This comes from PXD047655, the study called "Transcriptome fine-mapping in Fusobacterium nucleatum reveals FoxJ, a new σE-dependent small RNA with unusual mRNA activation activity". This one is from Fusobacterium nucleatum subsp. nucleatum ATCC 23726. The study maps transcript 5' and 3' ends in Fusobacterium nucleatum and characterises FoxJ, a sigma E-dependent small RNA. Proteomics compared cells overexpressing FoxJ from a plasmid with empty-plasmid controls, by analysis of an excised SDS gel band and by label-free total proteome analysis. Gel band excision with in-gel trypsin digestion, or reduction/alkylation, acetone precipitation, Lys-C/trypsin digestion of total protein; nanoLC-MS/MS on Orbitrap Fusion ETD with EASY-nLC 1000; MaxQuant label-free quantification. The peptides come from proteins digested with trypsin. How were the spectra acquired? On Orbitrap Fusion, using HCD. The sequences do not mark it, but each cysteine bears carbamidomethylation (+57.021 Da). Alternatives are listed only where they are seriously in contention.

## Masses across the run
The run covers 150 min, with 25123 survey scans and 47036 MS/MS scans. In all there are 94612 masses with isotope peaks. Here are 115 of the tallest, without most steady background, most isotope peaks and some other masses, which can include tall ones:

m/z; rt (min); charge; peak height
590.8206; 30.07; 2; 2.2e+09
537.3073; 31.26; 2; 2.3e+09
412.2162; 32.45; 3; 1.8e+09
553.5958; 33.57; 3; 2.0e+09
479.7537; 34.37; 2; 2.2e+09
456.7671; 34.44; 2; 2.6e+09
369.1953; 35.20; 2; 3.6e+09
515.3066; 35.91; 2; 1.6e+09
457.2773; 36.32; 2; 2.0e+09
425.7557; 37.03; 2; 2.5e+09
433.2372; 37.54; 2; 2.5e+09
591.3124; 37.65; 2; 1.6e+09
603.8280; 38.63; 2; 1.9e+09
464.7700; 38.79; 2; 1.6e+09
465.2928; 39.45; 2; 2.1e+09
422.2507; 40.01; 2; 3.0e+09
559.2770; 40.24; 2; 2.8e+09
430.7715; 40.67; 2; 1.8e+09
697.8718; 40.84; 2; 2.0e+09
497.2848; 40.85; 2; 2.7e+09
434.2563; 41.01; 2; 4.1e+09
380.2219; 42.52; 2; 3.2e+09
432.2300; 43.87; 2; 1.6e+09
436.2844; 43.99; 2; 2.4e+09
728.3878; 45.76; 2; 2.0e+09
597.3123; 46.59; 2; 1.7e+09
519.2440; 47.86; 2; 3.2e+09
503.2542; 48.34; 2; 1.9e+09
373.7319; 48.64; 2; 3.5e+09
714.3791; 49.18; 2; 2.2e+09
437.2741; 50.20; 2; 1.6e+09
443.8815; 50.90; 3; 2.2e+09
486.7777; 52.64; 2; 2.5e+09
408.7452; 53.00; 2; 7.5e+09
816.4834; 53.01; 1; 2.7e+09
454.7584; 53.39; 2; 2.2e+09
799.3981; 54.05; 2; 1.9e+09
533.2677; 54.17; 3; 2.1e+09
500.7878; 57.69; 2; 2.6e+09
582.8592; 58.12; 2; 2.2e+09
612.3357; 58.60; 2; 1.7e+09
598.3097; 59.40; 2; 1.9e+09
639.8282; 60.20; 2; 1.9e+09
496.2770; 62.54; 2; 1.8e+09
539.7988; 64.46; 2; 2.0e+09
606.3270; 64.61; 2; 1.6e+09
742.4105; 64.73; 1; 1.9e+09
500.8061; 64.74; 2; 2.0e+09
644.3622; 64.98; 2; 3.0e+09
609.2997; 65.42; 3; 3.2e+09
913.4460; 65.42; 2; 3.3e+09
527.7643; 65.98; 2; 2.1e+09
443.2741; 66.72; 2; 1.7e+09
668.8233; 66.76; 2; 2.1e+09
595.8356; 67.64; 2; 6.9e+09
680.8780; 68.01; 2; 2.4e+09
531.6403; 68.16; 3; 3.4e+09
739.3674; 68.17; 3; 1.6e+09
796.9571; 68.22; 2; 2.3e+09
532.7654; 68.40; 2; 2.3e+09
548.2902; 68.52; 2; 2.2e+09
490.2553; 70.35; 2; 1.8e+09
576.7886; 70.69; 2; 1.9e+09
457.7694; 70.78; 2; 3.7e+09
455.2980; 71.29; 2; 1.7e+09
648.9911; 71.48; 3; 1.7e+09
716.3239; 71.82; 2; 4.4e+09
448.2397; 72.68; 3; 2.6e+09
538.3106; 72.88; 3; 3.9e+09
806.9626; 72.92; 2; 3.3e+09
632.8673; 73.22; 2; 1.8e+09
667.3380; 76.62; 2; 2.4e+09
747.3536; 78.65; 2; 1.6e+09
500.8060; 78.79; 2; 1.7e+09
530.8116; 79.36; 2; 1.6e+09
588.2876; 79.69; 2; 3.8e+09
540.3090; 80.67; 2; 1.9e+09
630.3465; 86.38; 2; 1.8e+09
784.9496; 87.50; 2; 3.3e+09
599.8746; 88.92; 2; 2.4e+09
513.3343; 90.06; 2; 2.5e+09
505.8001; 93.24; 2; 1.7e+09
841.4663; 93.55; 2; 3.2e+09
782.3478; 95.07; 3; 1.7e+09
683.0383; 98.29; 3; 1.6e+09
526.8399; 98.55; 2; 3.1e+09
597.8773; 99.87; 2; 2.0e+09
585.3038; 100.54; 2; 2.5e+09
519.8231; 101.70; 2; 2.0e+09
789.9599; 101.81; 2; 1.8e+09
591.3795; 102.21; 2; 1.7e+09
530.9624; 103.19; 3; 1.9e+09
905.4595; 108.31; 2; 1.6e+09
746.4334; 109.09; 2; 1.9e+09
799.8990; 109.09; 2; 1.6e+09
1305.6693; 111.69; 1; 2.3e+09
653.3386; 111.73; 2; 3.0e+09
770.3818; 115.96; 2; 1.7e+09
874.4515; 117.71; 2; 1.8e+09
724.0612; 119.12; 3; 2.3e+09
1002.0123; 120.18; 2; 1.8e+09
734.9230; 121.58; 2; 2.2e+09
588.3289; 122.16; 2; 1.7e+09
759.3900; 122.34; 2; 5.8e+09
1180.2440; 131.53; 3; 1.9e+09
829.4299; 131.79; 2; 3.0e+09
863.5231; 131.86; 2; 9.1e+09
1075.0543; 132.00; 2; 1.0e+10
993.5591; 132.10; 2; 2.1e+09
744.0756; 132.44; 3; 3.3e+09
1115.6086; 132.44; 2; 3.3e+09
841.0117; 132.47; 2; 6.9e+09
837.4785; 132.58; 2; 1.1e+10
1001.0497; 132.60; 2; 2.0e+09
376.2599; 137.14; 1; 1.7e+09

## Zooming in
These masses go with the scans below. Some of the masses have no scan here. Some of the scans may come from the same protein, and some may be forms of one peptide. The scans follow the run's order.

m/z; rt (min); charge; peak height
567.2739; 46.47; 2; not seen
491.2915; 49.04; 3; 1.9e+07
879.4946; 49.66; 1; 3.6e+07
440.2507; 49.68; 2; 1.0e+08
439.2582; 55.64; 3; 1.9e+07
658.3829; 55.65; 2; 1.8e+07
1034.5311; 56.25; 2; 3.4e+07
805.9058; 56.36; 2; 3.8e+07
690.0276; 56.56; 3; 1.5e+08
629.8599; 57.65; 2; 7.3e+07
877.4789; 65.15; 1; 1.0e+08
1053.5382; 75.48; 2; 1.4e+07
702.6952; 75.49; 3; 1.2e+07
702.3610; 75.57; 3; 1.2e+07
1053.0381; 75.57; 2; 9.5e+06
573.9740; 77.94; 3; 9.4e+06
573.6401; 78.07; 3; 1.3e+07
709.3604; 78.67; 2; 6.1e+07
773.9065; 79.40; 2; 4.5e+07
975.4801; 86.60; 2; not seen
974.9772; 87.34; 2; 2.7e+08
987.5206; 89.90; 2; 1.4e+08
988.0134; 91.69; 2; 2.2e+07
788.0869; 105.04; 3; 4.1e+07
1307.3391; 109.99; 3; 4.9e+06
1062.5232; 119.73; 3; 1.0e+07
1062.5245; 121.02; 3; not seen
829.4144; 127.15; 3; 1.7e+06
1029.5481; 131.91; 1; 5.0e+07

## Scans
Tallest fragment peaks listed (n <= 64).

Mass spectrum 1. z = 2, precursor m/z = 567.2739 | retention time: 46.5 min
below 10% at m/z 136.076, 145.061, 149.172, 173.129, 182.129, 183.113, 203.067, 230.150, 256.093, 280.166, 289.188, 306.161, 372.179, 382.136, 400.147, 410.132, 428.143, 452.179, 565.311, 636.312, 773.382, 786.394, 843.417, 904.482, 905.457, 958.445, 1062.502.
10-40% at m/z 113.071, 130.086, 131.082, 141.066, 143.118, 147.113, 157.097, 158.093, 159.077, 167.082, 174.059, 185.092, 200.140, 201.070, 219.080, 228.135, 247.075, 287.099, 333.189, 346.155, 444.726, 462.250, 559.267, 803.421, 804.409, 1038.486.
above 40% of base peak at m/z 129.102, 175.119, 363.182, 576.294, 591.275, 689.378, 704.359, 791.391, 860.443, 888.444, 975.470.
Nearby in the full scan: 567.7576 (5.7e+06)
Candidates, best first:
- ASDGNLNVGMR, 0.99
Source protein: Autotransporter beta-domain protein (HMPREF0397_1159, D5RD74)
Annotated peaks:
- internal-VG-CO, 129.10
- a2, 131.08
- b2-H2O, 141.07
- internal-VG, 157.10
- y1-NH3, 158.09
- b2, 159.08
- y1, 175.12
- internal-NL-CO, 200.14
- internal-SD, 203.07
- internal-NL, 228.14
- b3-H2O, 256.09
- internal-DGN, 287.10
- y2, 306.16
- y3-NH3, 346.16
- y3, 363.18
- b5-NH3, 428.14
- y4, 462.25
- y5-NH3, 559.27
- y5, 576.29
- y6, 689.38
- y7-NH3, 786.39
- y7, 803.42
- y8-NH3, 843.42
- y8, 860.44
- y9-NH3, 958.45
- y9, 975.47
- y10, 1062.50

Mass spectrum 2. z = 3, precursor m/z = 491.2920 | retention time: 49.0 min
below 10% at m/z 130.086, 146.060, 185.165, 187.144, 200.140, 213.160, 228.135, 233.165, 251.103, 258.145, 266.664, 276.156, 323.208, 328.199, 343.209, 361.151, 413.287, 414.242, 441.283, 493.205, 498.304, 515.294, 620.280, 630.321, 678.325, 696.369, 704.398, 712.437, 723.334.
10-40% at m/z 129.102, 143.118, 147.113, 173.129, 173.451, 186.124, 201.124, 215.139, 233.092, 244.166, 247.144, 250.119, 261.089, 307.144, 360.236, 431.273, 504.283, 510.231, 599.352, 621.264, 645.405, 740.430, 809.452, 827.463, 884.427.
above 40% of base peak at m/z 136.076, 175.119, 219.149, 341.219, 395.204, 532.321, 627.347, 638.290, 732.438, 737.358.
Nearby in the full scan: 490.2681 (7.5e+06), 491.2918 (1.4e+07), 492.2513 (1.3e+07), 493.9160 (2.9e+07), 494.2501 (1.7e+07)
Candidates, best first:
- AK(me)NLGEISITAGKR, 0.75
Source protein: Autotransporter beta-domain protein (HMPREF0397_1159, D5RD74), if the peptide is right
Annotated peaks:
- y1, 175.12
- y5++, 266.66
- y6++, 323.21
- b3, 328.20
- y3-NH3, 343.21
- y3, 360.24
- a4, 413.29
- y4, 431.27
- b4, 441.28
- b5, 498.30
- y5-NH3, 515.29
- y5, 532.32
- a6, 599.35
- b6, 627.35
- y6, 645.41
- a7, 712.44
- y7, 732.44
- b7, 740.43
- b8-H2O, 809.45
- b8, 827.46

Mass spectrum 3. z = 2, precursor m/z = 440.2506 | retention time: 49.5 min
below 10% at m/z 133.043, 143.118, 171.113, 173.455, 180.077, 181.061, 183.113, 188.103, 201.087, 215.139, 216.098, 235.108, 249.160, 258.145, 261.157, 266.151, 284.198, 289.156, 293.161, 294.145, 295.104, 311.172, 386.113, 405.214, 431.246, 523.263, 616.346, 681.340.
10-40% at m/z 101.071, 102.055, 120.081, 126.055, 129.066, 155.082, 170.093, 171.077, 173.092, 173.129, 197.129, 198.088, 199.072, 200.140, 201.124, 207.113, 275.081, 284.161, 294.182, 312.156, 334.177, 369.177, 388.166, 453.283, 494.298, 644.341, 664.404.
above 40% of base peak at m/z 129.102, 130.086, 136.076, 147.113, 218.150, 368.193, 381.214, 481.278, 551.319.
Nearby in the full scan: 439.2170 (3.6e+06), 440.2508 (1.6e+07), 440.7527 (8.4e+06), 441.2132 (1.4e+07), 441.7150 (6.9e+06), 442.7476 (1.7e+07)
Candidates, best first:
- QSIGLYAK, 0.99
Source protein: Autotransporter beta-domain protein (HMPREF0397_1159, D5RD74)
Annotated peaks:
- a1, 101.07
- y1-H2O, 129.10
- y1-NH3, 130.09
- Imm-Y, 136.08
- internal-IG-CO, 143.12
- y1, 147.11
- internal-IG, 171.11
- a2, 188.10
- b2-H2O, 198.09
- b2-NH3, 199.07
- y2-H2O, 200.14
- y2-NH3, 201.12
- internal-YA-CO, 207.11
- b2, 216.10
- y2, 218.15
- internal-YA, 235.11
- internal-SIG, 258.15
- internal-IGL, 284.20
- b3-H2O, 311.17
- b3-NH3, 312.16
- internal-GLY, 334.18
- b4-H2O, 368.19
- b4-NH3, 369.18
- y3, 381.21
- internal-GLYA, 405.21
- precursor-H2O++, 431.25
- b5-H2O, 481.28
- y4, 494.30
- y5, 551.32
- b6-H2O, 644.34
- y6, 664.40

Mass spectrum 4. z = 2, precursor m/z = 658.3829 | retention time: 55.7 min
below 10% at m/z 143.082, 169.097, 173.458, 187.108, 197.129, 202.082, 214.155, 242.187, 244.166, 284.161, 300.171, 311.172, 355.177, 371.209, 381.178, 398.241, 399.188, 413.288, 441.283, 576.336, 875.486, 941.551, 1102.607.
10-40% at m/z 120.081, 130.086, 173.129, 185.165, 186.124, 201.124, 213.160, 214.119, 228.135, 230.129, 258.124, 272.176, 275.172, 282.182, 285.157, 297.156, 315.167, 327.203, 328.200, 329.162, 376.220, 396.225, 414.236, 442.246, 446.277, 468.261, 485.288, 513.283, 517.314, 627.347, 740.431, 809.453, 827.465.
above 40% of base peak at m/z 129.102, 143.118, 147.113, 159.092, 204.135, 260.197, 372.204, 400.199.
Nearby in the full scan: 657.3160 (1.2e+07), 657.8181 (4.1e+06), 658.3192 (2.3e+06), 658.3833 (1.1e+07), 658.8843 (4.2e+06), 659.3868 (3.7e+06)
Candidates, best first:
- AK(me)NLGEISITAGK, 0.85
Source protein: Autotransporter beta-domain protein (HMPREF0397_1159, D5RD74)
Annotated peaks:
- y1-H2O, 129.10
- y1-NH3, 130.09
- y1, 147.11
- y2-H2O, 186.12
- y2-NH3, 187.11
- b2-NH3, 197.13
- y2, 204.14
- b2, 214.16
- y3, 275.17
- internal-NLG, 285.16
- b3-NH3, 311.17
- b3, 328.20
- y4, 376.22
- a4, 413.29
- b8++, 414.24
- b4, 441.28
- y6, 576.34
- b6, 627.35
- b7, 740.43
- b8-H2O, 809.45
- b8, 827.47
- y9, 875.49
- y11, 1102.61

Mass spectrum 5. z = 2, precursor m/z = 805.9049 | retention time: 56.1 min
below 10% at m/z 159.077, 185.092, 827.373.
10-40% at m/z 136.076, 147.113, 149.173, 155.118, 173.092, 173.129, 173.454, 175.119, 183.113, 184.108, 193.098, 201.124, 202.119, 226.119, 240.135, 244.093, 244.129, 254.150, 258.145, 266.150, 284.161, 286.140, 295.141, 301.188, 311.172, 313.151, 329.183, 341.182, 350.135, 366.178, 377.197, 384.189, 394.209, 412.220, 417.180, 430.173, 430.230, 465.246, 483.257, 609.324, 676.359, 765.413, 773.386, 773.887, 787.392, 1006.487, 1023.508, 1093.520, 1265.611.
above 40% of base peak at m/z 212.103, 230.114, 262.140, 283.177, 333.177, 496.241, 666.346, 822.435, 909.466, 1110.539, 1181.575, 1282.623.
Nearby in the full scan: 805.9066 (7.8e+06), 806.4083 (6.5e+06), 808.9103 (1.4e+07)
Candidates, best first:
- AGTVTASNSGVGLYADK, 0.99
Source protein: Autotransporter beta-domain protein (HMPREF0397_1159, D5RD74)
Annotated peaks:
- Imm-Y, 136.08
- y1, 147.11
- internal-GT, 159.08
- internal-TA, 173.09
- internal-TV-CO, 173.13
- internal-TV-H2O, 183.11
- internal-TV, 201.12
- a3, 202.12
- b3-H2O, 212.10
- b3, 230.11
- internal-GTV-H2O, 240.14
- y2-H2O, 244.13
- internal-GTV, 258.15
- y2, 262.14
- a4, 301.19
- b4-H2O, 311.17
- b4, 329.18
- y3, 333.18
- internal-YAD, 350.14
- b5-H2O, 412.22
- b5, 430.23
- b6-H2O, 483.26
- y4, 496.24
- y5, 609.32
- y6, 666.35
- y7, 765.41
- y8, 822.44
- y9, 909.47
- y10-NH3, 1006.49
- y10, 1023.51
- y11-NH3, 1093.52
- y11, 1110.54
- y12, 1181.58
- y13-NH3, 1265.61
- y13, 1282.62

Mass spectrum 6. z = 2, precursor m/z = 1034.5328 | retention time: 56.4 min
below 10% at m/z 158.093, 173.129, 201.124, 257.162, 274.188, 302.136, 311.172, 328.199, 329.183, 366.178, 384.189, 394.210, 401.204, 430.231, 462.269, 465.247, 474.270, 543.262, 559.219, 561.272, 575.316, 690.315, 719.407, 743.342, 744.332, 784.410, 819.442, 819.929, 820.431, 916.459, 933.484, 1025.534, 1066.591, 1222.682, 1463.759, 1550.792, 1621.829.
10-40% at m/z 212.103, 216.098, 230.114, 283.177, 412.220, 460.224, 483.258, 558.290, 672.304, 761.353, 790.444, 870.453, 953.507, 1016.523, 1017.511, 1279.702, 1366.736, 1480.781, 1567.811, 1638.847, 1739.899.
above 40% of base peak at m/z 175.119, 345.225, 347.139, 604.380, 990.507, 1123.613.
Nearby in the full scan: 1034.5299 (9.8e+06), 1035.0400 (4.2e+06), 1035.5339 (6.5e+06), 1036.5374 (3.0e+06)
Against scan 5, the neutral mass is about 457.26 Da heavier. Recurring here: that scan's b3, b4 and b5. Shifted by that mass: that scan's y1 to 604.38 (y5 here), y2 to 719.41 (y6 here), y3 to 790.44 (y7 here), y4 to 953.51 (y8 here), y5 to 1066.59 (y9 here).
Candidates, best first:
- AGTVTASNSGVGLYADK(me)STVR, 0.90
Source protein: Autotransporter beta-domain protein (HMPREF0397_1159, D5RD74)
Annotated peaks:
- y1-NH3, 158.09
- internal-TV-CO, 173.13
- y1, 175.12
- internal-TV, 201.12
- b3-H2O, 212.10
- b3, 230.11
- y2-NH3, 257.16
- y2, 274.19
- b4-H2O, 311.17
- b4, 329.18
- b5-H2O, 412.22
- b5, 430.23
- y4, 462.27
- b6-H2O, 483.26
- y5, 604.38
- y6, 719.41
- y15++, 784.41
- y7, 790.44
- y16++, 819.93
- y16++ iso1, 820.43
- y17++, 870.45
- y8, 953.51
- y20-NH3++, 990.51
- precursor-H2O++, 1025.53
- y9, 1066.59
- y10, 1123.61
- y11, 1222.68
- y12, 1279.70
- y13, 1366.74
- y14-NH3, 1463.76
- y14, 1480.78
- y15-NH3, 1550.79
- y15, 1567.81
- y16-NH3, 1621.83
- y16, 1638.85
- y17, 1739.90

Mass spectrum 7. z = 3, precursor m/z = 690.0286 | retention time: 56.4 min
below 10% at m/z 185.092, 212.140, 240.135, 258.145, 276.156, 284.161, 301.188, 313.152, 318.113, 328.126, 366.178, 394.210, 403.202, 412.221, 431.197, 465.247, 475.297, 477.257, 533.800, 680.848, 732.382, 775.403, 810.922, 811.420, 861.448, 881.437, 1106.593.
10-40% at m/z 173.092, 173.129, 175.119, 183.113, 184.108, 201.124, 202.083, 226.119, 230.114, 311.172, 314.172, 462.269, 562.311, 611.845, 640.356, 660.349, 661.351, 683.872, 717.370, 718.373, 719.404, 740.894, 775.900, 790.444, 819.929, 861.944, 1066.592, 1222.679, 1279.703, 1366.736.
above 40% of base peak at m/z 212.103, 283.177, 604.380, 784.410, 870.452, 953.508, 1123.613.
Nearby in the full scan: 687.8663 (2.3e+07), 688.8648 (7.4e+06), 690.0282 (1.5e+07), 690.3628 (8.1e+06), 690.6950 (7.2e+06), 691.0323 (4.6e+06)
The same neutral mass as scan 6, in a different charge state and at about the same time. Shared peaks include that scan's y9, y10, y11, y12, y13, y15++, y16++ and y17++.
Candidates, best first:
- AGTVTASNSGVGLYADK(me)STVR, 0.90
Source protein: Autotransporter beta-domain protein (HMPREF0397_1159, D5RD74)
Annotated peaks:
- internal-TA, 173.09
- internal-TV-CO, 173.13
- y1, 175.12
- internal-TV-H2O, 183.11
- internal-TV, 201.12
- internal-SN, 202.08
- b3-H2O, 212.10
- b3, 230.11
- internal-DK(me), 258.15
- b4-H2O, 311.17
- b5-H2O, 412.22
- y4, 462.27
- y8++, 477.26
- y9++, 533.80
- y10++, 562.31
- y5, 604.38
- y11++, 611.85
- y12++, 640.36
- y13++, 683.87
- y6, 719.40
- y14-NH3++, 732.38
- y14++, 740.89
- y15-H2O++, 775.40
- y15-NH3++, 775.90
- y15++, 784.41
- y7, 790.44
- y16-H2O++, 810.92
- y16-NH3++, 811.42
- y16++, 819.93
- y17-H2O++, 861.45
- y17-NH3++, 861.94
- y17++, 870.45
- y8, 953.51
- y9, 1066.59
- y10-NH3, 1106.59
- y10, 1123.61
- y11, 1222.68
- y12, 1279.70
- y13, 1366.74

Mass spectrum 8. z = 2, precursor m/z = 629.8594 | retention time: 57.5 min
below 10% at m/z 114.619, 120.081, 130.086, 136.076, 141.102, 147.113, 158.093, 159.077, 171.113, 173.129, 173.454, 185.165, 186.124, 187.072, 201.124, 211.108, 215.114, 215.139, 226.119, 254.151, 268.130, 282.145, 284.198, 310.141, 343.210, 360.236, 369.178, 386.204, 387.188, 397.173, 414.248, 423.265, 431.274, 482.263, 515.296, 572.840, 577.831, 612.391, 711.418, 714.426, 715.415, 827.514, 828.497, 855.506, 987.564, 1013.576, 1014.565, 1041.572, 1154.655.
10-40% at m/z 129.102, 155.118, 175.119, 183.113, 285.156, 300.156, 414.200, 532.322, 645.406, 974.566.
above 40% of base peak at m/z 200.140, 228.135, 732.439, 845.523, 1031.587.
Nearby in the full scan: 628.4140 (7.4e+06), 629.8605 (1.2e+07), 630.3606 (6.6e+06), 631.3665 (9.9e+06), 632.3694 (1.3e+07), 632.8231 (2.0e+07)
Candidates, best first:
- NLGEISITAGKR, 0.99
Source protein: Autotransporter beta-domain protein (HMPREF0397_1159, D5RD74)
Annotated peaks:
- y1-NH3, 158.09
- internal-GE-CO, 159.08
- internal-LG, 171.11
- internal-IS-CO, 173.13
- y1, 175.12
- internal-IS-H2O, 183.11
- internal-GK, 186.12
- internal-GE, 187.07
- a2, 200.14
- internal-IS, 201.12
- b2-NH3, 211.11
- internal-IT, 215.14
- b2, 228.14
- b3-NH3, 268.13
- internal-LGE-H2O, 282.15
- b3, 285.16
- internal-LGE, 300.16
- y3-NH3, 343.21
- y3, 360.24
- a4, 386.20
- internal-GEIS, 387.19
- b4-NH3, 397.17
- b4, 414.20
- y4-NH3, 414.25
- y8++, 423.27
- y4, 431.27
- y5-NH3, 515.30
- y5, 532.32
- y11++, 572.84
- y6, 645.41
- y7-H2O, 714.43
- y7-NH3, 715.42
- y7, 732.44
- y8-H2O, 827.51
- y8-NH3, 828.50
- y8, 845.52
- y9, 974.57
- y10-H2O, 1013.58
- y10-NH3, 1014.57
- y10, 1031.59

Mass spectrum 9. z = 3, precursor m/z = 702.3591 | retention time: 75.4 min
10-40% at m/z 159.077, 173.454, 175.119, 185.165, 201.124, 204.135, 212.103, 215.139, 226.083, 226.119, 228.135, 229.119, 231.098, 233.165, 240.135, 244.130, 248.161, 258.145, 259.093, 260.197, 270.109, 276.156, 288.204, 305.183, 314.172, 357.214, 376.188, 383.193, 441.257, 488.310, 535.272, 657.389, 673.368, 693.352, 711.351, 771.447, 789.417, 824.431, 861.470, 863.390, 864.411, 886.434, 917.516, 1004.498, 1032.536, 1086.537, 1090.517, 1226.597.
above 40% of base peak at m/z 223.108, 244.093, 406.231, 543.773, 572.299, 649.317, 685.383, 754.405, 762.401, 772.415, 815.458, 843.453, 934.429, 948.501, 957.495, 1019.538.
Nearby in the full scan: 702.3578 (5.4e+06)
Candidates, best first:
- RNIGMLSANEASVINETTGK, 0.99
Source protein: Autotransporter beta-domain protein (HMPREF0397_1159, D5RD74)
Annotated peaks:
- internal-SA, 159.08
- internal-LS, 201.12
- y2, 204.14
- internal-NE-H2O, 226.08
- internal-NI, 228.14
- internal-ET, 231.10
- internal-ASV-H2O, 240.14
- internal-NE, 244.09
- internal-ASV, 258.15
- y3, 305.18
- y4, 406.23
- b4, 441.26
- y5, 535.27
- b10++, 543.77
- b5, 572.30
- y6, 649.32
- a6, 657.39
- b6, 685.38
- b7-H2O, 754.41
- y7, 762.40
- b7, 772.42
- a8, 815.46
- b8, 843.45
- y8, 861.47
- y9, 948.50
- b9, 957.50
- y10, 1019.54
- b10, 1086.54
- b12-H2O, 1226.60

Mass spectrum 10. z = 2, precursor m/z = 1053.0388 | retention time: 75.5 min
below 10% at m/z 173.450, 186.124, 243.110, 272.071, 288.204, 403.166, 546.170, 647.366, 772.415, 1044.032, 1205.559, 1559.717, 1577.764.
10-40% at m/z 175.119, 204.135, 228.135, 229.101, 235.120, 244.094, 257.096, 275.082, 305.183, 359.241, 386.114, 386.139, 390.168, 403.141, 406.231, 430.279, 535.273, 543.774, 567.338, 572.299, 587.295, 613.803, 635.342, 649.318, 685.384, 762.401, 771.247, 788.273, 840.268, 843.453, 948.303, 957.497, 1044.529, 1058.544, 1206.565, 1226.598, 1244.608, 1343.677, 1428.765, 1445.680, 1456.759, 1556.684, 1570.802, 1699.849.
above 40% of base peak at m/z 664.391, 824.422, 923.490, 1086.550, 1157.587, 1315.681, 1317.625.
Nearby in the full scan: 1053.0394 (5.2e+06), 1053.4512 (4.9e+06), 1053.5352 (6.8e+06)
The same neutral mass as scan 9, in a different charge state and at about the same time. The peaks in common include scan 9's b10, b10++, y2, y3, y4, y5, y6 and y7.
Candidates, best first:
- RNIGMLSANEASVINETTGK, 0.99
Source protein: Autotransporter beta-domain protein (HMPREF0397_1159, D5RD74)
Annotated peaks:
- y2-H2O, 186.12
- y2, 204.14
- y3, 305.18
- y4, 406.23
- y5, 535.27
- b10++, 543.77
- b5, 572.30
- b12-H2O++, 613.80
- y6, 649.32
- b6, 685.38
- y7, 762.40
- b7, 772.42
- b8, 843.45
- b9, 957.50
- precursor-H2O++, 1044.03
- precursor-NH3++, 1044.53
- a10, 1058.54
- b10, 1086.55
- b11, 1157.59
- b12-H2O, 1226.60
- b12, 1244.61
- a13, 1315.68
- b13, 1343.68
- a14, 1428.77
- b14, 1456.76
- b15, 1570.80
- b16, 1699.85

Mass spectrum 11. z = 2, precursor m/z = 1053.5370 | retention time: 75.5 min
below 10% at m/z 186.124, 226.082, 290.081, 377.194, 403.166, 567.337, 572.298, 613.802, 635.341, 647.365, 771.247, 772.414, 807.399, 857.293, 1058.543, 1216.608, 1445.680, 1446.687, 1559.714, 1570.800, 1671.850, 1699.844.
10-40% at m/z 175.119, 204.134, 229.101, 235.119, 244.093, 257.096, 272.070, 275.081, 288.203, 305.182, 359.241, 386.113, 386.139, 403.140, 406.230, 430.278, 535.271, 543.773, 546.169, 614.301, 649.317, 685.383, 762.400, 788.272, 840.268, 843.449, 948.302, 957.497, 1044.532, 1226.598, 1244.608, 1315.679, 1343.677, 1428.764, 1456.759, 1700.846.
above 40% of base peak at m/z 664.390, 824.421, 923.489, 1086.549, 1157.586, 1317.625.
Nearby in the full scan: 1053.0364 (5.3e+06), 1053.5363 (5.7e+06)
Candidates, best first:
- RNIGMLSANEASVINETTGK as its M+1 isotope, 0.99
Source protein: Autotransporter beta-domain protein (HMPREF0397_1159, D5RD74)
Annotated peaks:
- y2-H2O, 186.12
- y2, 204.13
- y3, 305.18
- y4, 406.23
- y5, 535.27
- b10++, 543.77
- b5, 572.30
- b12-H2O++, 613.80
- b12-H2O++ iso1, 614.30
- y6, 649.32
- b6, 685.38
- y7, 762.40
- b7, 772.41
- b8, 843.45
- b9, 957.50
- precursor-NH3++, 1044.53
- a12, 1216.61
- b12-H2O, 1226.60
- b12, 1244.61
- a13, 1315.68
- b13, 1343.68
- a14, 1428.76
- b14, 1456.76
- b15, 1570.80
- a16, 1671.85
- b16, 1699.84
- b16 iso1, 1700.85

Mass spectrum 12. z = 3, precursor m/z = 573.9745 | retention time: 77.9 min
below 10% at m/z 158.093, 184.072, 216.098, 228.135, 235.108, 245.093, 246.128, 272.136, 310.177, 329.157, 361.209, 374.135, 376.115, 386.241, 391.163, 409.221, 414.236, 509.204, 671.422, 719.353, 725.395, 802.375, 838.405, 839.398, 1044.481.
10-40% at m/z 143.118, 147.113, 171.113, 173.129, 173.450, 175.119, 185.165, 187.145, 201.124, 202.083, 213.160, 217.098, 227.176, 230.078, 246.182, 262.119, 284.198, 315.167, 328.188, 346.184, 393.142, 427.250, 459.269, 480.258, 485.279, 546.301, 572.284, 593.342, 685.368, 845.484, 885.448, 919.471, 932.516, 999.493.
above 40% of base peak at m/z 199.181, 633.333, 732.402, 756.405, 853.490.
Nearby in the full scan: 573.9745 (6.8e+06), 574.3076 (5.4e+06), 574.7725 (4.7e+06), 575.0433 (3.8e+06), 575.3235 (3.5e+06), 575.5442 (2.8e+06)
Candidates, best first:
- LSNVANTSSIVSSLGNR as its M+1 isotope, 0.98
Source protein: Autotransporter beta-domain protein (HMPREF0397_1159, D5RD74)
Annotated peaks:
- y1-NH3, 158.09
- a2, 173.13
- y1, 175.12
- b2, 201.12
- y2-NH3, 272.14
- b3, 315.17
- y3-NH3, 329.16
- y3, 346.18
- a4, 386.24
- b4, 414.24
- y4, 459.27
- y5, 546.30
- y6, 633.33
- y7, 732.40
- y8, 845.48
- y9, 932.52

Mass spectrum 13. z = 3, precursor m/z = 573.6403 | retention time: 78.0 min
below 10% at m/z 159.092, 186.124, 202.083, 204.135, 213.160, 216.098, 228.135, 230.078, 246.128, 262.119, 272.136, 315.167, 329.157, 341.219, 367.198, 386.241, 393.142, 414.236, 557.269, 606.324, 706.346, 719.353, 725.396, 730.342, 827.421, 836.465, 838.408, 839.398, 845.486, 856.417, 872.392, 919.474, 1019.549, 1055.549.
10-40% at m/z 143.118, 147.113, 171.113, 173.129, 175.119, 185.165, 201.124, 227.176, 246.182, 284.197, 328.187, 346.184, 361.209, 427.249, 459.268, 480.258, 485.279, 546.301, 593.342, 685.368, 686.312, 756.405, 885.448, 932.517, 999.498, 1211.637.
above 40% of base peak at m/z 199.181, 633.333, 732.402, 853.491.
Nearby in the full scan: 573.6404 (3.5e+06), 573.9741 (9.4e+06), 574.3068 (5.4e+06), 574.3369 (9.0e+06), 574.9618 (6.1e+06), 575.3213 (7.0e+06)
Candidates, best first:
- LSNVANTSSIVSSLGNR, 0.99
Source protein: Autotransporter beta-domain protein (HMPREF0397_1159, D5RD74)
Annotated peaks:
- a2, 173.13
- y1, 175.12
- b2, 201.12
- y2-NH3, 272.14
- b3, 315.17
- y3-NH3, 329.16
- y3, 346.18
- a4, 386.24
- b4, 414.24
- y4, 459.27
- y5, 546.30
- y6, 633.33
- y7, 732.40
- y8, 845.49
- b9-H2O, 856.42
- y9, 932.52
- y10, 1019.55
Another precursor seems to contribute: LGRDDEWIYAEYGK, 3+, precursor 572.27. Ions: y1 147.11, b2 171.11, y2 204.14, y3 367.20, b5 557.27, b6 686.31, y6 730.34, b7 872.39

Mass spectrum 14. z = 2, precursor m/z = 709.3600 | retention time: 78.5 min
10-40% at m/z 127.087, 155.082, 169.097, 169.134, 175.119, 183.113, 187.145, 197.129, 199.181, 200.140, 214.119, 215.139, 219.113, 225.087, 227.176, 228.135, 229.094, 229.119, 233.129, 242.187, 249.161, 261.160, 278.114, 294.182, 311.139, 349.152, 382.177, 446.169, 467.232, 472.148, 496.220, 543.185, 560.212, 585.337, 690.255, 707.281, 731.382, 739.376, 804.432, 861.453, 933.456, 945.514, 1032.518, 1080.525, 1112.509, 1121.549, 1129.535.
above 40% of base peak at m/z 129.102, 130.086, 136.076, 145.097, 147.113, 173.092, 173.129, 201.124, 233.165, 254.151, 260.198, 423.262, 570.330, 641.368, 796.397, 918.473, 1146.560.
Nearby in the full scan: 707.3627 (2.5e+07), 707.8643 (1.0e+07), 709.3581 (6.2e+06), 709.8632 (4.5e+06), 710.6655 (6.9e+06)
Candidates, best first:
- ATVNNGGYAFYLK, 0.99
Source protein: Autotransporter beta-domain protein (HMPREF0397_1159, D5RD74)
Annotated peaks:
- y1-H2O, 129.10
- y1-NH3, 130.09
- Imm-Y, 136.08
- a2, 145.10
- y1, 147.11
- b2-H2O, 155.08
- b2, 173.09
- internal-TV-CO, 173.13
- internal-TV-H2O, 183.11
- internal-TV, 201.12
- internal-VN, 214.12
- internal-AF, 219.11
- internal-NN, 229.09
- y2-H2O, 242.19
- b3-H2O, 254.15
- y2, 260.20
- internal-GGY, 278.11
- internal-FY, 311.14
- internal-GGYA, 349.15
- internal-YAF, 382.18
- y3, 423.26
- y4, 570.33
- y5, 641.37
- y6, 804.43
- y7, 861.45
- y8, 918.47
- y9, 1032.52
- y10-NH3, 1129.54
- y10, 1146.56

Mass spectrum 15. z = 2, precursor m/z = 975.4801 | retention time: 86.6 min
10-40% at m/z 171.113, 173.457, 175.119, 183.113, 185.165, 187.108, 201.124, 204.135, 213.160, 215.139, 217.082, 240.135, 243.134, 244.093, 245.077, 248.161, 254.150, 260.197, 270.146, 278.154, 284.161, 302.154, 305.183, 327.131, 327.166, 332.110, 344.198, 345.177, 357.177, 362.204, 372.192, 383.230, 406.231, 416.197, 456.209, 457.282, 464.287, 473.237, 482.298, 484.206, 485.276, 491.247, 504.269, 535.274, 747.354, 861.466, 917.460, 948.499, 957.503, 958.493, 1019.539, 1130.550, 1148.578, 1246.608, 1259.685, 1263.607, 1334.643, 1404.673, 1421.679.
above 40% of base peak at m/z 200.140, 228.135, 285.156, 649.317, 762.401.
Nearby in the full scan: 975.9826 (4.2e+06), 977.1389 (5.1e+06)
Compared with scan 9, the neutral mass is about 155.11 Da lighter. Shared peaks include scan 9's y3, y4, y5, y6, y7, y8, y9 and y10.
Candidates, best first:
- NIGMLSAN(deam)EASVINETTGK, 0.99
Source protein: Autotransporter beta-domain protein (HMPREF0397_1159, D5RD74)
Annotated peaks:
- internal-IG, 171.11
- internal-LS-H2O, 183.11
- internal-VI-CO, 185.17
- y2-NH3, 187.11
- a2, 200.14
- internal-LS, 201.12
- y2, 204.14
- internal-VI, 213.16
- internal-N(deam)E-CO, 217.08
- b2, 228.14
- internal-NE, 244.09
- internal-N(deam)E, 245.08
- b3, 285.16
- internal-IGM, 302.15
- y3, 305.18
- internal-INE, 357.18
- y4, 406.23
- b4, 416.20
- y5, 535.27
- y6, 649.32
- y7, 762.40
- y8, 861.47
- y9, 948.50
- y10, 1019.54
- y11, 1148.58
- y12, 1263.61
- y13, 1334.64
- y14, 1421.68

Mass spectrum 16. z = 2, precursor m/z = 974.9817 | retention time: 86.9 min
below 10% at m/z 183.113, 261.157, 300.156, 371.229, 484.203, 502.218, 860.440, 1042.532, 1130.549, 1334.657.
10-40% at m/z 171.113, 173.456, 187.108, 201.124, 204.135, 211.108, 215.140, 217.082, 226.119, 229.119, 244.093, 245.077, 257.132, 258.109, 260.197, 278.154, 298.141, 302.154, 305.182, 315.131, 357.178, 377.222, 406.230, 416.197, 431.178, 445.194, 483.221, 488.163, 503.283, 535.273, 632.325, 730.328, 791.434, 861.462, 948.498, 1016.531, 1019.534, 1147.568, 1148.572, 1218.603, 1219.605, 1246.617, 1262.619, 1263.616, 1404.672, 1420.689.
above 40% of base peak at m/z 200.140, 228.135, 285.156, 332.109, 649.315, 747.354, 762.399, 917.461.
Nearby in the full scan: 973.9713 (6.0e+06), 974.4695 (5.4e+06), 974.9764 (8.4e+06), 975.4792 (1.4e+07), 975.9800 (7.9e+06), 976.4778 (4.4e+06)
Compared with scan 15, the neutral mass is about 1.00 Da lighter. The peaks in common include scan 15's y4, y5, y6, y7, y8, y9, y10 and y11. Moved by the same mass: that scan's y12 to 1262.62, y14 to 1420.69.
Candidates, best first:
- NIGMLSANEASVINETTGK, 0.90
Source protein: Autotransporter beta-domain protein (HMPREF0397_1159, D5RD74)
Annotated peaks:
- internal-IG, 171.11
- internal-LS-H2O, 183.11
- y2-NH3, 187.11
- a2, 200.14
- internal-LS, 201.12
- y2, 204.14
- b2-NH3, 211.11
- b2, 228.14
- internal-NE, 244.09
- b3, 285.16
- internal-IGM, 302.15
- y3, 305.18
- internal-ANE, 315.13
- internal-INE, 357.18
- internal-ASVI, 371.23
- y4, 406.23
- b4, 416.20
- y5, 535.27
- y6, 649.32
- y7, 762.40
- y8, 861.46
- y9, 948.50
- y10, 1019.53
- y11, 1148.57
- y12, 1262.62
- y12 iso1, 1263.62
- y14, 1420.69

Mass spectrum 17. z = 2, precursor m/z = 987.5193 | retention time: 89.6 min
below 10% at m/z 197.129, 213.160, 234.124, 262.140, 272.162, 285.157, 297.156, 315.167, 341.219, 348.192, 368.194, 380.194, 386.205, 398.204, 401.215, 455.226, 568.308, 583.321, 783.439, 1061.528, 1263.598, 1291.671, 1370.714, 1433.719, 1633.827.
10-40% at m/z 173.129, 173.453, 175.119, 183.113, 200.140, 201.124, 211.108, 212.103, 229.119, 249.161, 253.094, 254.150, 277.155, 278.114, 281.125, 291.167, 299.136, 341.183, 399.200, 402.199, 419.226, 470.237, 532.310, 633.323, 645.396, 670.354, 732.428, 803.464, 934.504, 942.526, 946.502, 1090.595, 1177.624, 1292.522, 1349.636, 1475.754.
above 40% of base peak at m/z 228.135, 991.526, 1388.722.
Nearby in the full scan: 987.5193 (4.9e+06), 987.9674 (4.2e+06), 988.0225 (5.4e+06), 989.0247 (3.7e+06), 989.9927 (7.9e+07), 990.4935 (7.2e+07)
Candidates, best first:
- INIGTSPNSVGMASIIQGSK, 0.99
Source protein: Autotransporter beta-domain protein (HMPREF0397_1159, D5RD74)
Annotated peaks:
- a2, 200.14
- b2-NH3, 211.11
- internal-PN, 212.10
- b2, 228.14
- internal-IGT-H2O, 254.15
- internal-IGT, 272.16
- internal-SPN-H2O, 281.13
- internal-NIG, 285.16
- y3, 291.17
- internal-SPN, 299.14
- b3, 341.22
- internal-NIGT, 386.21
- internal-PNSV, 398.20
- y4-H2O, 401.22
- y4-NH3, 402.20
- y4, 419.23
- internal-PNSVG, 455.23
- y5, 532.31
- b6-H2O, 568.31
- y6, 645.40
- y7, 732.43
- y8, 803.46
- y9, 934.50
- y10, 991.53
- y11, 1090.60
- y12, 1177.62
- y13, 1291.67
- y14-H2O, 1370.71
- y14, 1388.72
- y15, 1475.75
- y17, 1633.83
Another precursor seems to contribute: SLYNFSSNDYLSLAHDK, 2+, precursor 987.47. Ions: b2 201.12, y2 262.14, y3 399.20, y4 470.24, y5 583.32, y6 670.35, y7 783.44, y8 946.50, y9 1061.53, y12 1349.64

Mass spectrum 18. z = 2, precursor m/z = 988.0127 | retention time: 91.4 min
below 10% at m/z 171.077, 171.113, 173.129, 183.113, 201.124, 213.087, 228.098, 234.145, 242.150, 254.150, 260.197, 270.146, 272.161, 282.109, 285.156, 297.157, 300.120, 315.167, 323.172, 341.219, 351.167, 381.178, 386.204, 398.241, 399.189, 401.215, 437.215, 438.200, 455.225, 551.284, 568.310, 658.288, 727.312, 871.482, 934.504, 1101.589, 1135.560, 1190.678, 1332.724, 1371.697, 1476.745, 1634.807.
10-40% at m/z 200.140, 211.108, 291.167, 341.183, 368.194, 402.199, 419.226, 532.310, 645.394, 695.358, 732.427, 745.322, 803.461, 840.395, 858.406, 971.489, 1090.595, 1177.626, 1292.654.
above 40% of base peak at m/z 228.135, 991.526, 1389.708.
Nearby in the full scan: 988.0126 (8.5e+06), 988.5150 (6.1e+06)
Against scan 17, this peptide measures about 0.99 Da heavier. Shared peaks include that scan's y5, y6, y7, y8, y9, y10, y11 and y12. Moved by the same mass: scan 17's y13 to 1292.65, y14 to 1389.71, y15 to 1476.75, y17 to 1634.81.
Candidates, best first:
- INIGTSPN(deam)SVGMASIIQGSK, 0.99
Source protein: Autotransporter beta-domain protein (HMPREF0397_1159, D5RD74)
Annotated peaks:
- internal-IG, 171.11
- internal-SI-CO, 173.13
- internal-SI-H2O, 183.11
- a2, 200.14
- internal-SI, 201.12
- b2-NH3, 211.11
- internal-PN(deam), 213.09
- b2, 228.14
- y2, 234.15
- internal-IQ, 242.15
- internal-IGT-H2O, 254.15
- internal-IGT, 272.16
- internal-SPN(deam)-H2O, 282.11
- internal-NIG, 285.16
- y3, 291.17
- internal-SPN(deam), 300.12
- b3, 341.22
- internal-NIGT, 386.20
- b4, 398.24
- internal-PN(deam)SV, 399.19
- y4-H2O, 401.22
- y4-NH3, 402.20
- y4, 419.23
- y5, 532.31
- b6-H2O, 568.31
- y6, 645.39
- y14++, 695.36
- y7, 732.43
- y8, 803.46
- y9, 934.50
- y10, 991.53
- y11, 1090.60
- y12, 1177.63
- y13, 1292.65
- y14-H2O, 1371.70
- y14, 1389.71
- y15, 1476.75
- y17, 1634.81

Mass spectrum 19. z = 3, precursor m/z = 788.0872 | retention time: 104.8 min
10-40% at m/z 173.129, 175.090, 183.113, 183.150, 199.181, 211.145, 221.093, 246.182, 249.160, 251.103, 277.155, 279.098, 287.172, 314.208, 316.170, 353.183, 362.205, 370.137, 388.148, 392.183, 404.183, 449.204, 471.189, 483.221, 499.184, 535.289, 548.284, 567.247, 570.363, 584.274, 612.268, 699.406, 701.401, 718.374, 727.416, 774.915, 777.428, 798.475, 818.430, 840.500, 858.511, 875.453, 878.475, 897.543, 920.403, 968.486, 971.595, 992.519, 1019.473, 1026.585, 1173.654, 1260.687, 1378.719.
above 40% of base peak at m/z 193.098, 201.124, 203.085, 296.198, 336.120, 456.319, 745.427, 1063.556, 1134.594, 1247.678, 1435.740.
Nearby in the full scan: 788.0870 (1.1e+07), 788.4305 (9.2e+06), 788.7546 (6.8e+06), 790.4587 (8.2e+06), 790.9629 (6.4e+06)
Candidates, best first:
- ISLIGENSIGMIAANTSK(me)WGSAK, 0.90
Source protein: Autotransporter beta-domain protein (HMPREF0397_1159, D5RD74)
Annotated peaks:
- a2, 173.13
- b2-H2O, 183.11
- b2, 201.12
- y3-H2O, 287.17
- b3-H2O, 296.20
- b3, 314.21
- internal-MIA, 316.17
- y4, 362.21
- internal-GENS, 388.15
- y5, 548.28
- y14++, 718.37
- y15++, 774.92
- y7, 777.43
- y16++, 818.43
- y17++, 875.45
- y8, 878.48
- y19++, 968.49
- y9, 992.52
- y10, 1063.56
- y11, 1134.59
- y12, 1247.68
- y13, 1378.72
- y14, 1435.74

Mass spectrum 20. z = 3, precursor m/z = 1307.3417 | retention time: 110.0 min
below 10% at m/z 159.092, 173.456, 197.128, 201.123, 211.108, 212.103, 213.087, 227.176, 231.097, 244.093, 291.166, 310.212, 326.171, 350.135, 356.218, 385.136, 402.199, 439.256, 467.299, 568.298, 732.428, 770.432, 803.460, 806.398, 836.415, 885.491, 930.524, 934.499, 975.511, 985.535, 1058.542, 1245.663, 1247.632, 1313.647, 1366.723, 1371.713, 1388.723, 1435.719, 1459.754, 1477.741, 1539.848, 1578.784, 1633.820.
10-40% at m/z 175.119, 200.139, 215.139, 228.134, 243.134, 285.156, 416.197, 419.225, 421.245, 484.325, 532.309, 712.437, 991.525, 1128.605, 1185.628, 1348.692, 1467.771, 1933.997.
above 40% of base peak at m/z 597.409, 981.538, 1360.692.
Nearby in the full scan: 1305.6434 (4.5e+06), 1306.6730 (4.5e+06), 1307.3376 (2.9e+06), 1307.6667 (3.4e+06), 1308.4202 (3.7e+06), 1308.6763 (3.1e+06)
Against scan 17, the neutral mass is about 1945.98 Da heavier. Shared peaks include scan 17's y4, y5, y7, y8, y9, y10, y14 and y17.
Candidates, best first:
- NIGM(ox)LSANEASVINETTGKINIGTSPNSVGMASIIQGSK, 0.90
Source protein: Autotransporter beta-domain protein (HMPREF0397_1159, D5RD74)
Annotated peaks:
- a2, 200.14
- b2-NH3, 211.11
- b2, 228.13
- b3, 285.16
- y3, 291.17
- y4-NH3, 402.20
- y4, 419.23
- y5, 532.31
- y7, 732.43
- y8, 803.46
- y9, 934.50
- y10, 991.53
- y14, 1388.72
- y17, 1633.82

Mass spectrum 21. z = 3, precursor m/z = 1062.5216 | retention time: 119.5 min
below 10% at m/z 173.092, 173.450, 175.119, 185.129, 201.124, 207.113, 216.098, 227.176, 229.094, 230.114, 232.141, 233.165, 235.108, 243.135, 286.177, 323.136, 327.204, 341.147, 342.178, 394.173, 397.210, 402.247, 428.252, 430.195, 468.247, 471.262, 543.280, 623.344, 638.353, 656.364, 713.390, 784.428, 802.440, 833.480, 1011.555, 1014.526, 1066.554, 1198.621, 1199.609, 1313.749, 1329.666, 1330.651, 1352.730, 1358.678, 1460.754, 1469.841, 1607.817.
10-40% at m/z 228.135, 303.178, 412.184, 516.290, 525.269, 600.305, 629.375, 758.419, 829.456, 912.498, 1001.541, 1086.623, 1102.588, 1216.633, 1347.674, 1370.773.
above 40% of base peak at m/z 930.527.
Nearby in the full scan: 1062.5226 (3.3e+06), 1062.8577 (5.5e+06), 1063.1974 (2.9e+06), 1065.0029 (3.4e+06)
Candidates, best first:
- INVTGANSTGVYNTGEFLMNTATAEINVAGR, 0.99
Source protein: Autotransporter beta-domain protein (HMPREF0397_1159, D5RD74)
Annotated peaks:
- internal-TA, 173.09
- y1, 175.12
- internal-VT, 201.12
- internal-NT, 216.10
- b2, 228.14
- internal-TGA, 230.11
- y2, 232.14
- internal-EI, 243.14
- y3, 303.18
- b3, 327.20
- internal-NVAG, 342.18
- y4, 402.25
- b4, 428.25
- b5-NH3, 468.25
- y5, 516.29
- y11-NH3++, 543.28
- y12-NH3++, 600.31
- y6, 629.38
- y7, 758.42
- y8, 829.46
- y9-H2O, 912.50
- y10, 1001.54
- b11, 1014.53
- y11, 1102.59
- y12-H2O, 1198.62
- y12-NH3, 1199.61
- y12, 1216.63
- y13-H2O, 1329.67
- y13-NH3, 1330.65
- y13, 1347.67
- y14, 1460.75
- y15, 1607.82
Another precursor seems to contribute: EQTALLVGGGIGVPPLYELAK, 2+, precursor 1063.10. Ions: b4 430.20, y5 623.34, b6 656.36, y7 833.48, y8 930.53, y10 1086.62, y13 1313.75, y14 1370.77, y15 1469.84

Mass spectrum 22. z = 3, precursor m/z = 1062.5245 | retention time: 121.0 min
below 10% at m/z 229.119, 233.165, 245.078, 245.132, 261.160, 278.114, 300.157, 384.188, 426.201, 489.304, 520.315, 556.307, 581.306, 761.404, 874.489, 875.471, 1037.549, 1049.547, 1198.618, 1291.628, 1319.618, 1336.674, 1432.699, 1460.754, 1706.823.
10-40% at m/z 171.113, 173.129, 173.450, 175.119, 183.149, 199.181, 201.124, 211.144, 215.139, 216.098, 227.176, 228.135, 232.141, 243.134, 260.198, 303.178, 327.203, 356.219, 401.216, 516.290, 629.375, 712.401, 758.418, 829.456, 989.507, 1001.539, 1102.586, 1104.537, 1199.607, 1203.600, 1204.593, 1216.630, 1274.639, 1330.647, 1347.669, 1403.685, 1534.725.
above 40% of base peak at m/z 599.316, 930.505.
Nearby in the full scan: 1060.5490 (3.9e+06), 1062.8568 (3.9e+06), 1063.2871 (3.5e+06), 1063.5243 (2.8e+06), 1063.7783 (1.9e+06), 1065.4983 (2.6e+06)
Same precursor as scan 21, but 2 min later. Recurring here: scan 21's y6, y7, y8, y10, y11, y12, y13 and y14.
Candidates, best first:
- INVTGANSTGVYNTGEFLMNTATAEINVAGR, 0.99
Source protein: Autotransporter beta-domain protein (HMPREF0397_1159, D5RD74)
Annotated peaks:
- y1, 175.12
- b2, 228.14
- y2, 232.14
- y3, 303.18
- b3, 327.20
- y5, 516.29
- b6, 556.31
- y6, 629.38
- y7, 758.42
- y8, 829.46
- y9, 930.51
- y10, 1001.54
- y11, 1102.59
- y12-H2O, 1198.62
- y12-NH3, 1199.61
- y12, 1216.63
- b13, 1291.63
- y13-NH3, 1330.65
- y13, 1347.67
- y14, 1460.75

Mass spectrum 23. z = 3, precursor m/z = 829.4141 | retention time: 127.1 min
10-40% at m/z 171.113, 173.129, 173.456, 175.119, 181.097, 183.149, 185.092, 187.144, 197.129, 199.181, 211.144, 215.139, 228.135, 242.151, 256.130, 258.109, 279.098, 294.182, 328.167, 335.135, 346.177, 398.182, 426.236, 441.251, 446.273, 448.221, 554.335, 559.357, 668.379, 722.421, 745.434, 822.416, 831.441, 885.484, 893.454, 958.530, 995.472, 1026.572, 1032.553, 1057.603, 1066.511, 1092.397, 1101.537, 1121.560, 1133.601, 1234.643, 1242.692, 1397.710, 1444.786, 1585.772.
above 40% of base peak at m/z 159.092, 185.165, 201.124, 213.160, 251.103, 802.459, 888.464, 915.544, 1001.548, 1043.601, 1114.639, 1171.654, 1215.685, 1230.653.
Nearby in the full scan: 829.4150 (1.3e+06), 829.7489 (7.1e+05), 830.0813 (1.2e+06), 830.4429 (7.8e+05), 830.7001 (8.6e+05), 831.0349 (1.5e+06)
Candidates, best first:
- ISGTVENSIGMYLDIASNMTNKK, 0.90
Source protein: Autotransporter beta-domain protein (HMPREF0397_1159, D5RD74)
Annotated peaks:
- a2, 173.13
- b2, 201.12
- y7, 822.42
- y8, 893.45
- y10, 1121.56
- y11, 1234.64
- y12, 1397.71
- y14, 1585.77

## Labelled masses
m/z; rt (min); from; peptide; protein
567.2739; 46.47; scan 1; ASDGNLNVGMR; Autotransporter beta-domain protein (D5RD74)
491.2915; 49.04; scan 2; AK(me)NLGEISITAGKR (uncertain); Autotransporter beta-domain protein (D5RD74), if the peptide is right
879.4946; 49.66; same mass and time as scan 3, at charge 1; QSIGLYAK; Autotransporter beta-domain protein (D5RD74)
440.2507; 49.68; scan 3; QSIGLYAK; Autotransporter beta-domain protein (D5RD74)
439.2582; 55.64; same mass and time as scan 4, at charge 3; AK(me)NLGEISITAGK; Autotransporter beta-domain protein (D5RD74)
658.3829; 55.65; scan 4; AK(me)NLGEISITAGK; Autotransporter beta-domain protein (D5RD74)
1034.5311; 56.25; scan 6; AGTVTASNSGVGLYADK(me)STVR; Autotransporter beta-domain protein (D5RD74)
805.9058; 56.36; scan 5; AGTVTASNSGVGLYADK; Autotransporter beta-domain protein (D5RD74)
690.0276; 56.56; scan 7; AGTVTASNSGVGLYADK(me)STVR; Autotransporter beta-domain protein (D5RD74)
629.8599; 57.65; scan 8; NLGEISITAGKR; Autotransporter beta-domain protein (D5RD74)
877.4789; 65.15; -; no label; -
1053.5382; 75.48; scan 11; RNIGMLSANEASVINETTGK as its M+1 isotope; Autotransporter beta-domain protein (D5RD74)
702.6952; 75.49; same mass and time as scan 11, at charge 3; RNIGMLSANEASVINETTGK as its M+1 isotope; Autotransporter beta-domain protein (D5RD74)
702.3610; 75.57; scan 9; RNIGMLSANEASVINETTGK; Autotransporter beta-domain protein (D5RD74)
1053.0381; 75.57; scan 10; RNIGMLSANEASVINETTGK; Autotransporter beta-domain protein (D5RD74)
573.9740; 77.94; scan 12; LSNVANTSSIVSSLGNR as its M+1 isotope; Autotransporter beta-domain protein (D5RD74)
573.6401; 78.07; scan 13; LSNVANTSSIVSSLGNR; Autotransporter beta-domain protein (D5RD74)
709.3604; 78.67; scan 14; ATVNNGGYAFYLK; Autotransporter beta-domain protein (D5RD74)
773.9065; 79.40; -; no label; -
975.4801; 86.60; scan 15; NIGMLSAN(deam)EASVINETTGK; Autotransporter beta-domain protein (D5RD74)
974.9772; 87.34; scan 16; NIGMLSANEASVINETTGK; Autotransporter beta-domain protein (D5RD74)
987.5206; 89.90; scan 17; INIGTSPNSVGMASIIQGSK; Autotransporter beta-domain protein (D5RD74)
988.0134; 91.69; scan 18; INIGTSPN(deam)SVGMASIIQGSK; Autotransporter beta-domain protein (D5RD74)
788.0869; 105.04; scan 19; ISLIGENSIGMIAANTSK(me)WGSAK; Autotransporter beta-domain protein (D5RD74)
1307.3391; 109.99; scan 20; NIGM(ox)LSANEASVINETTGKINIGTSPNSVGMASIIQGSK; Autotransporter beta-domain protein (D5RD74)
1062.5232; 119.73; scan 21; INVTGANSTGVYNTGEFLMNTATAEINVAGR; Autotransporter beta-domain protein (D5RD74)
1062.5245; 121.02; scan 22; INVTGANSTGVYNTGEFLMNTATAEINVAGR; Autotransporter beta-domain protein (D5RD74)
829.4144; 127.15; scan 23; ISGTVENSIGMYLDIASNMTNKK; Autotransporter beta-domain protein (D5RD74)
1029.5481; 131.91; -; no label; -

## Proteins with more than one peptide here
- Scans 1, 3, 4, 5, 6, 7, 8, 9, 10, 11, 12, 13, 14, 15, 16, 17, 18, 19, 20, 21, 22 and 23: 15 peptides of Autotransporter beta-domain protein (HMPREF0397_1159, D5RD74). These scans cover residues 569-591, 599-609, 634-709, 719-757, 769-789, 832-844 and 897-913 of its 2336 residues. Scan 2 may belong here too.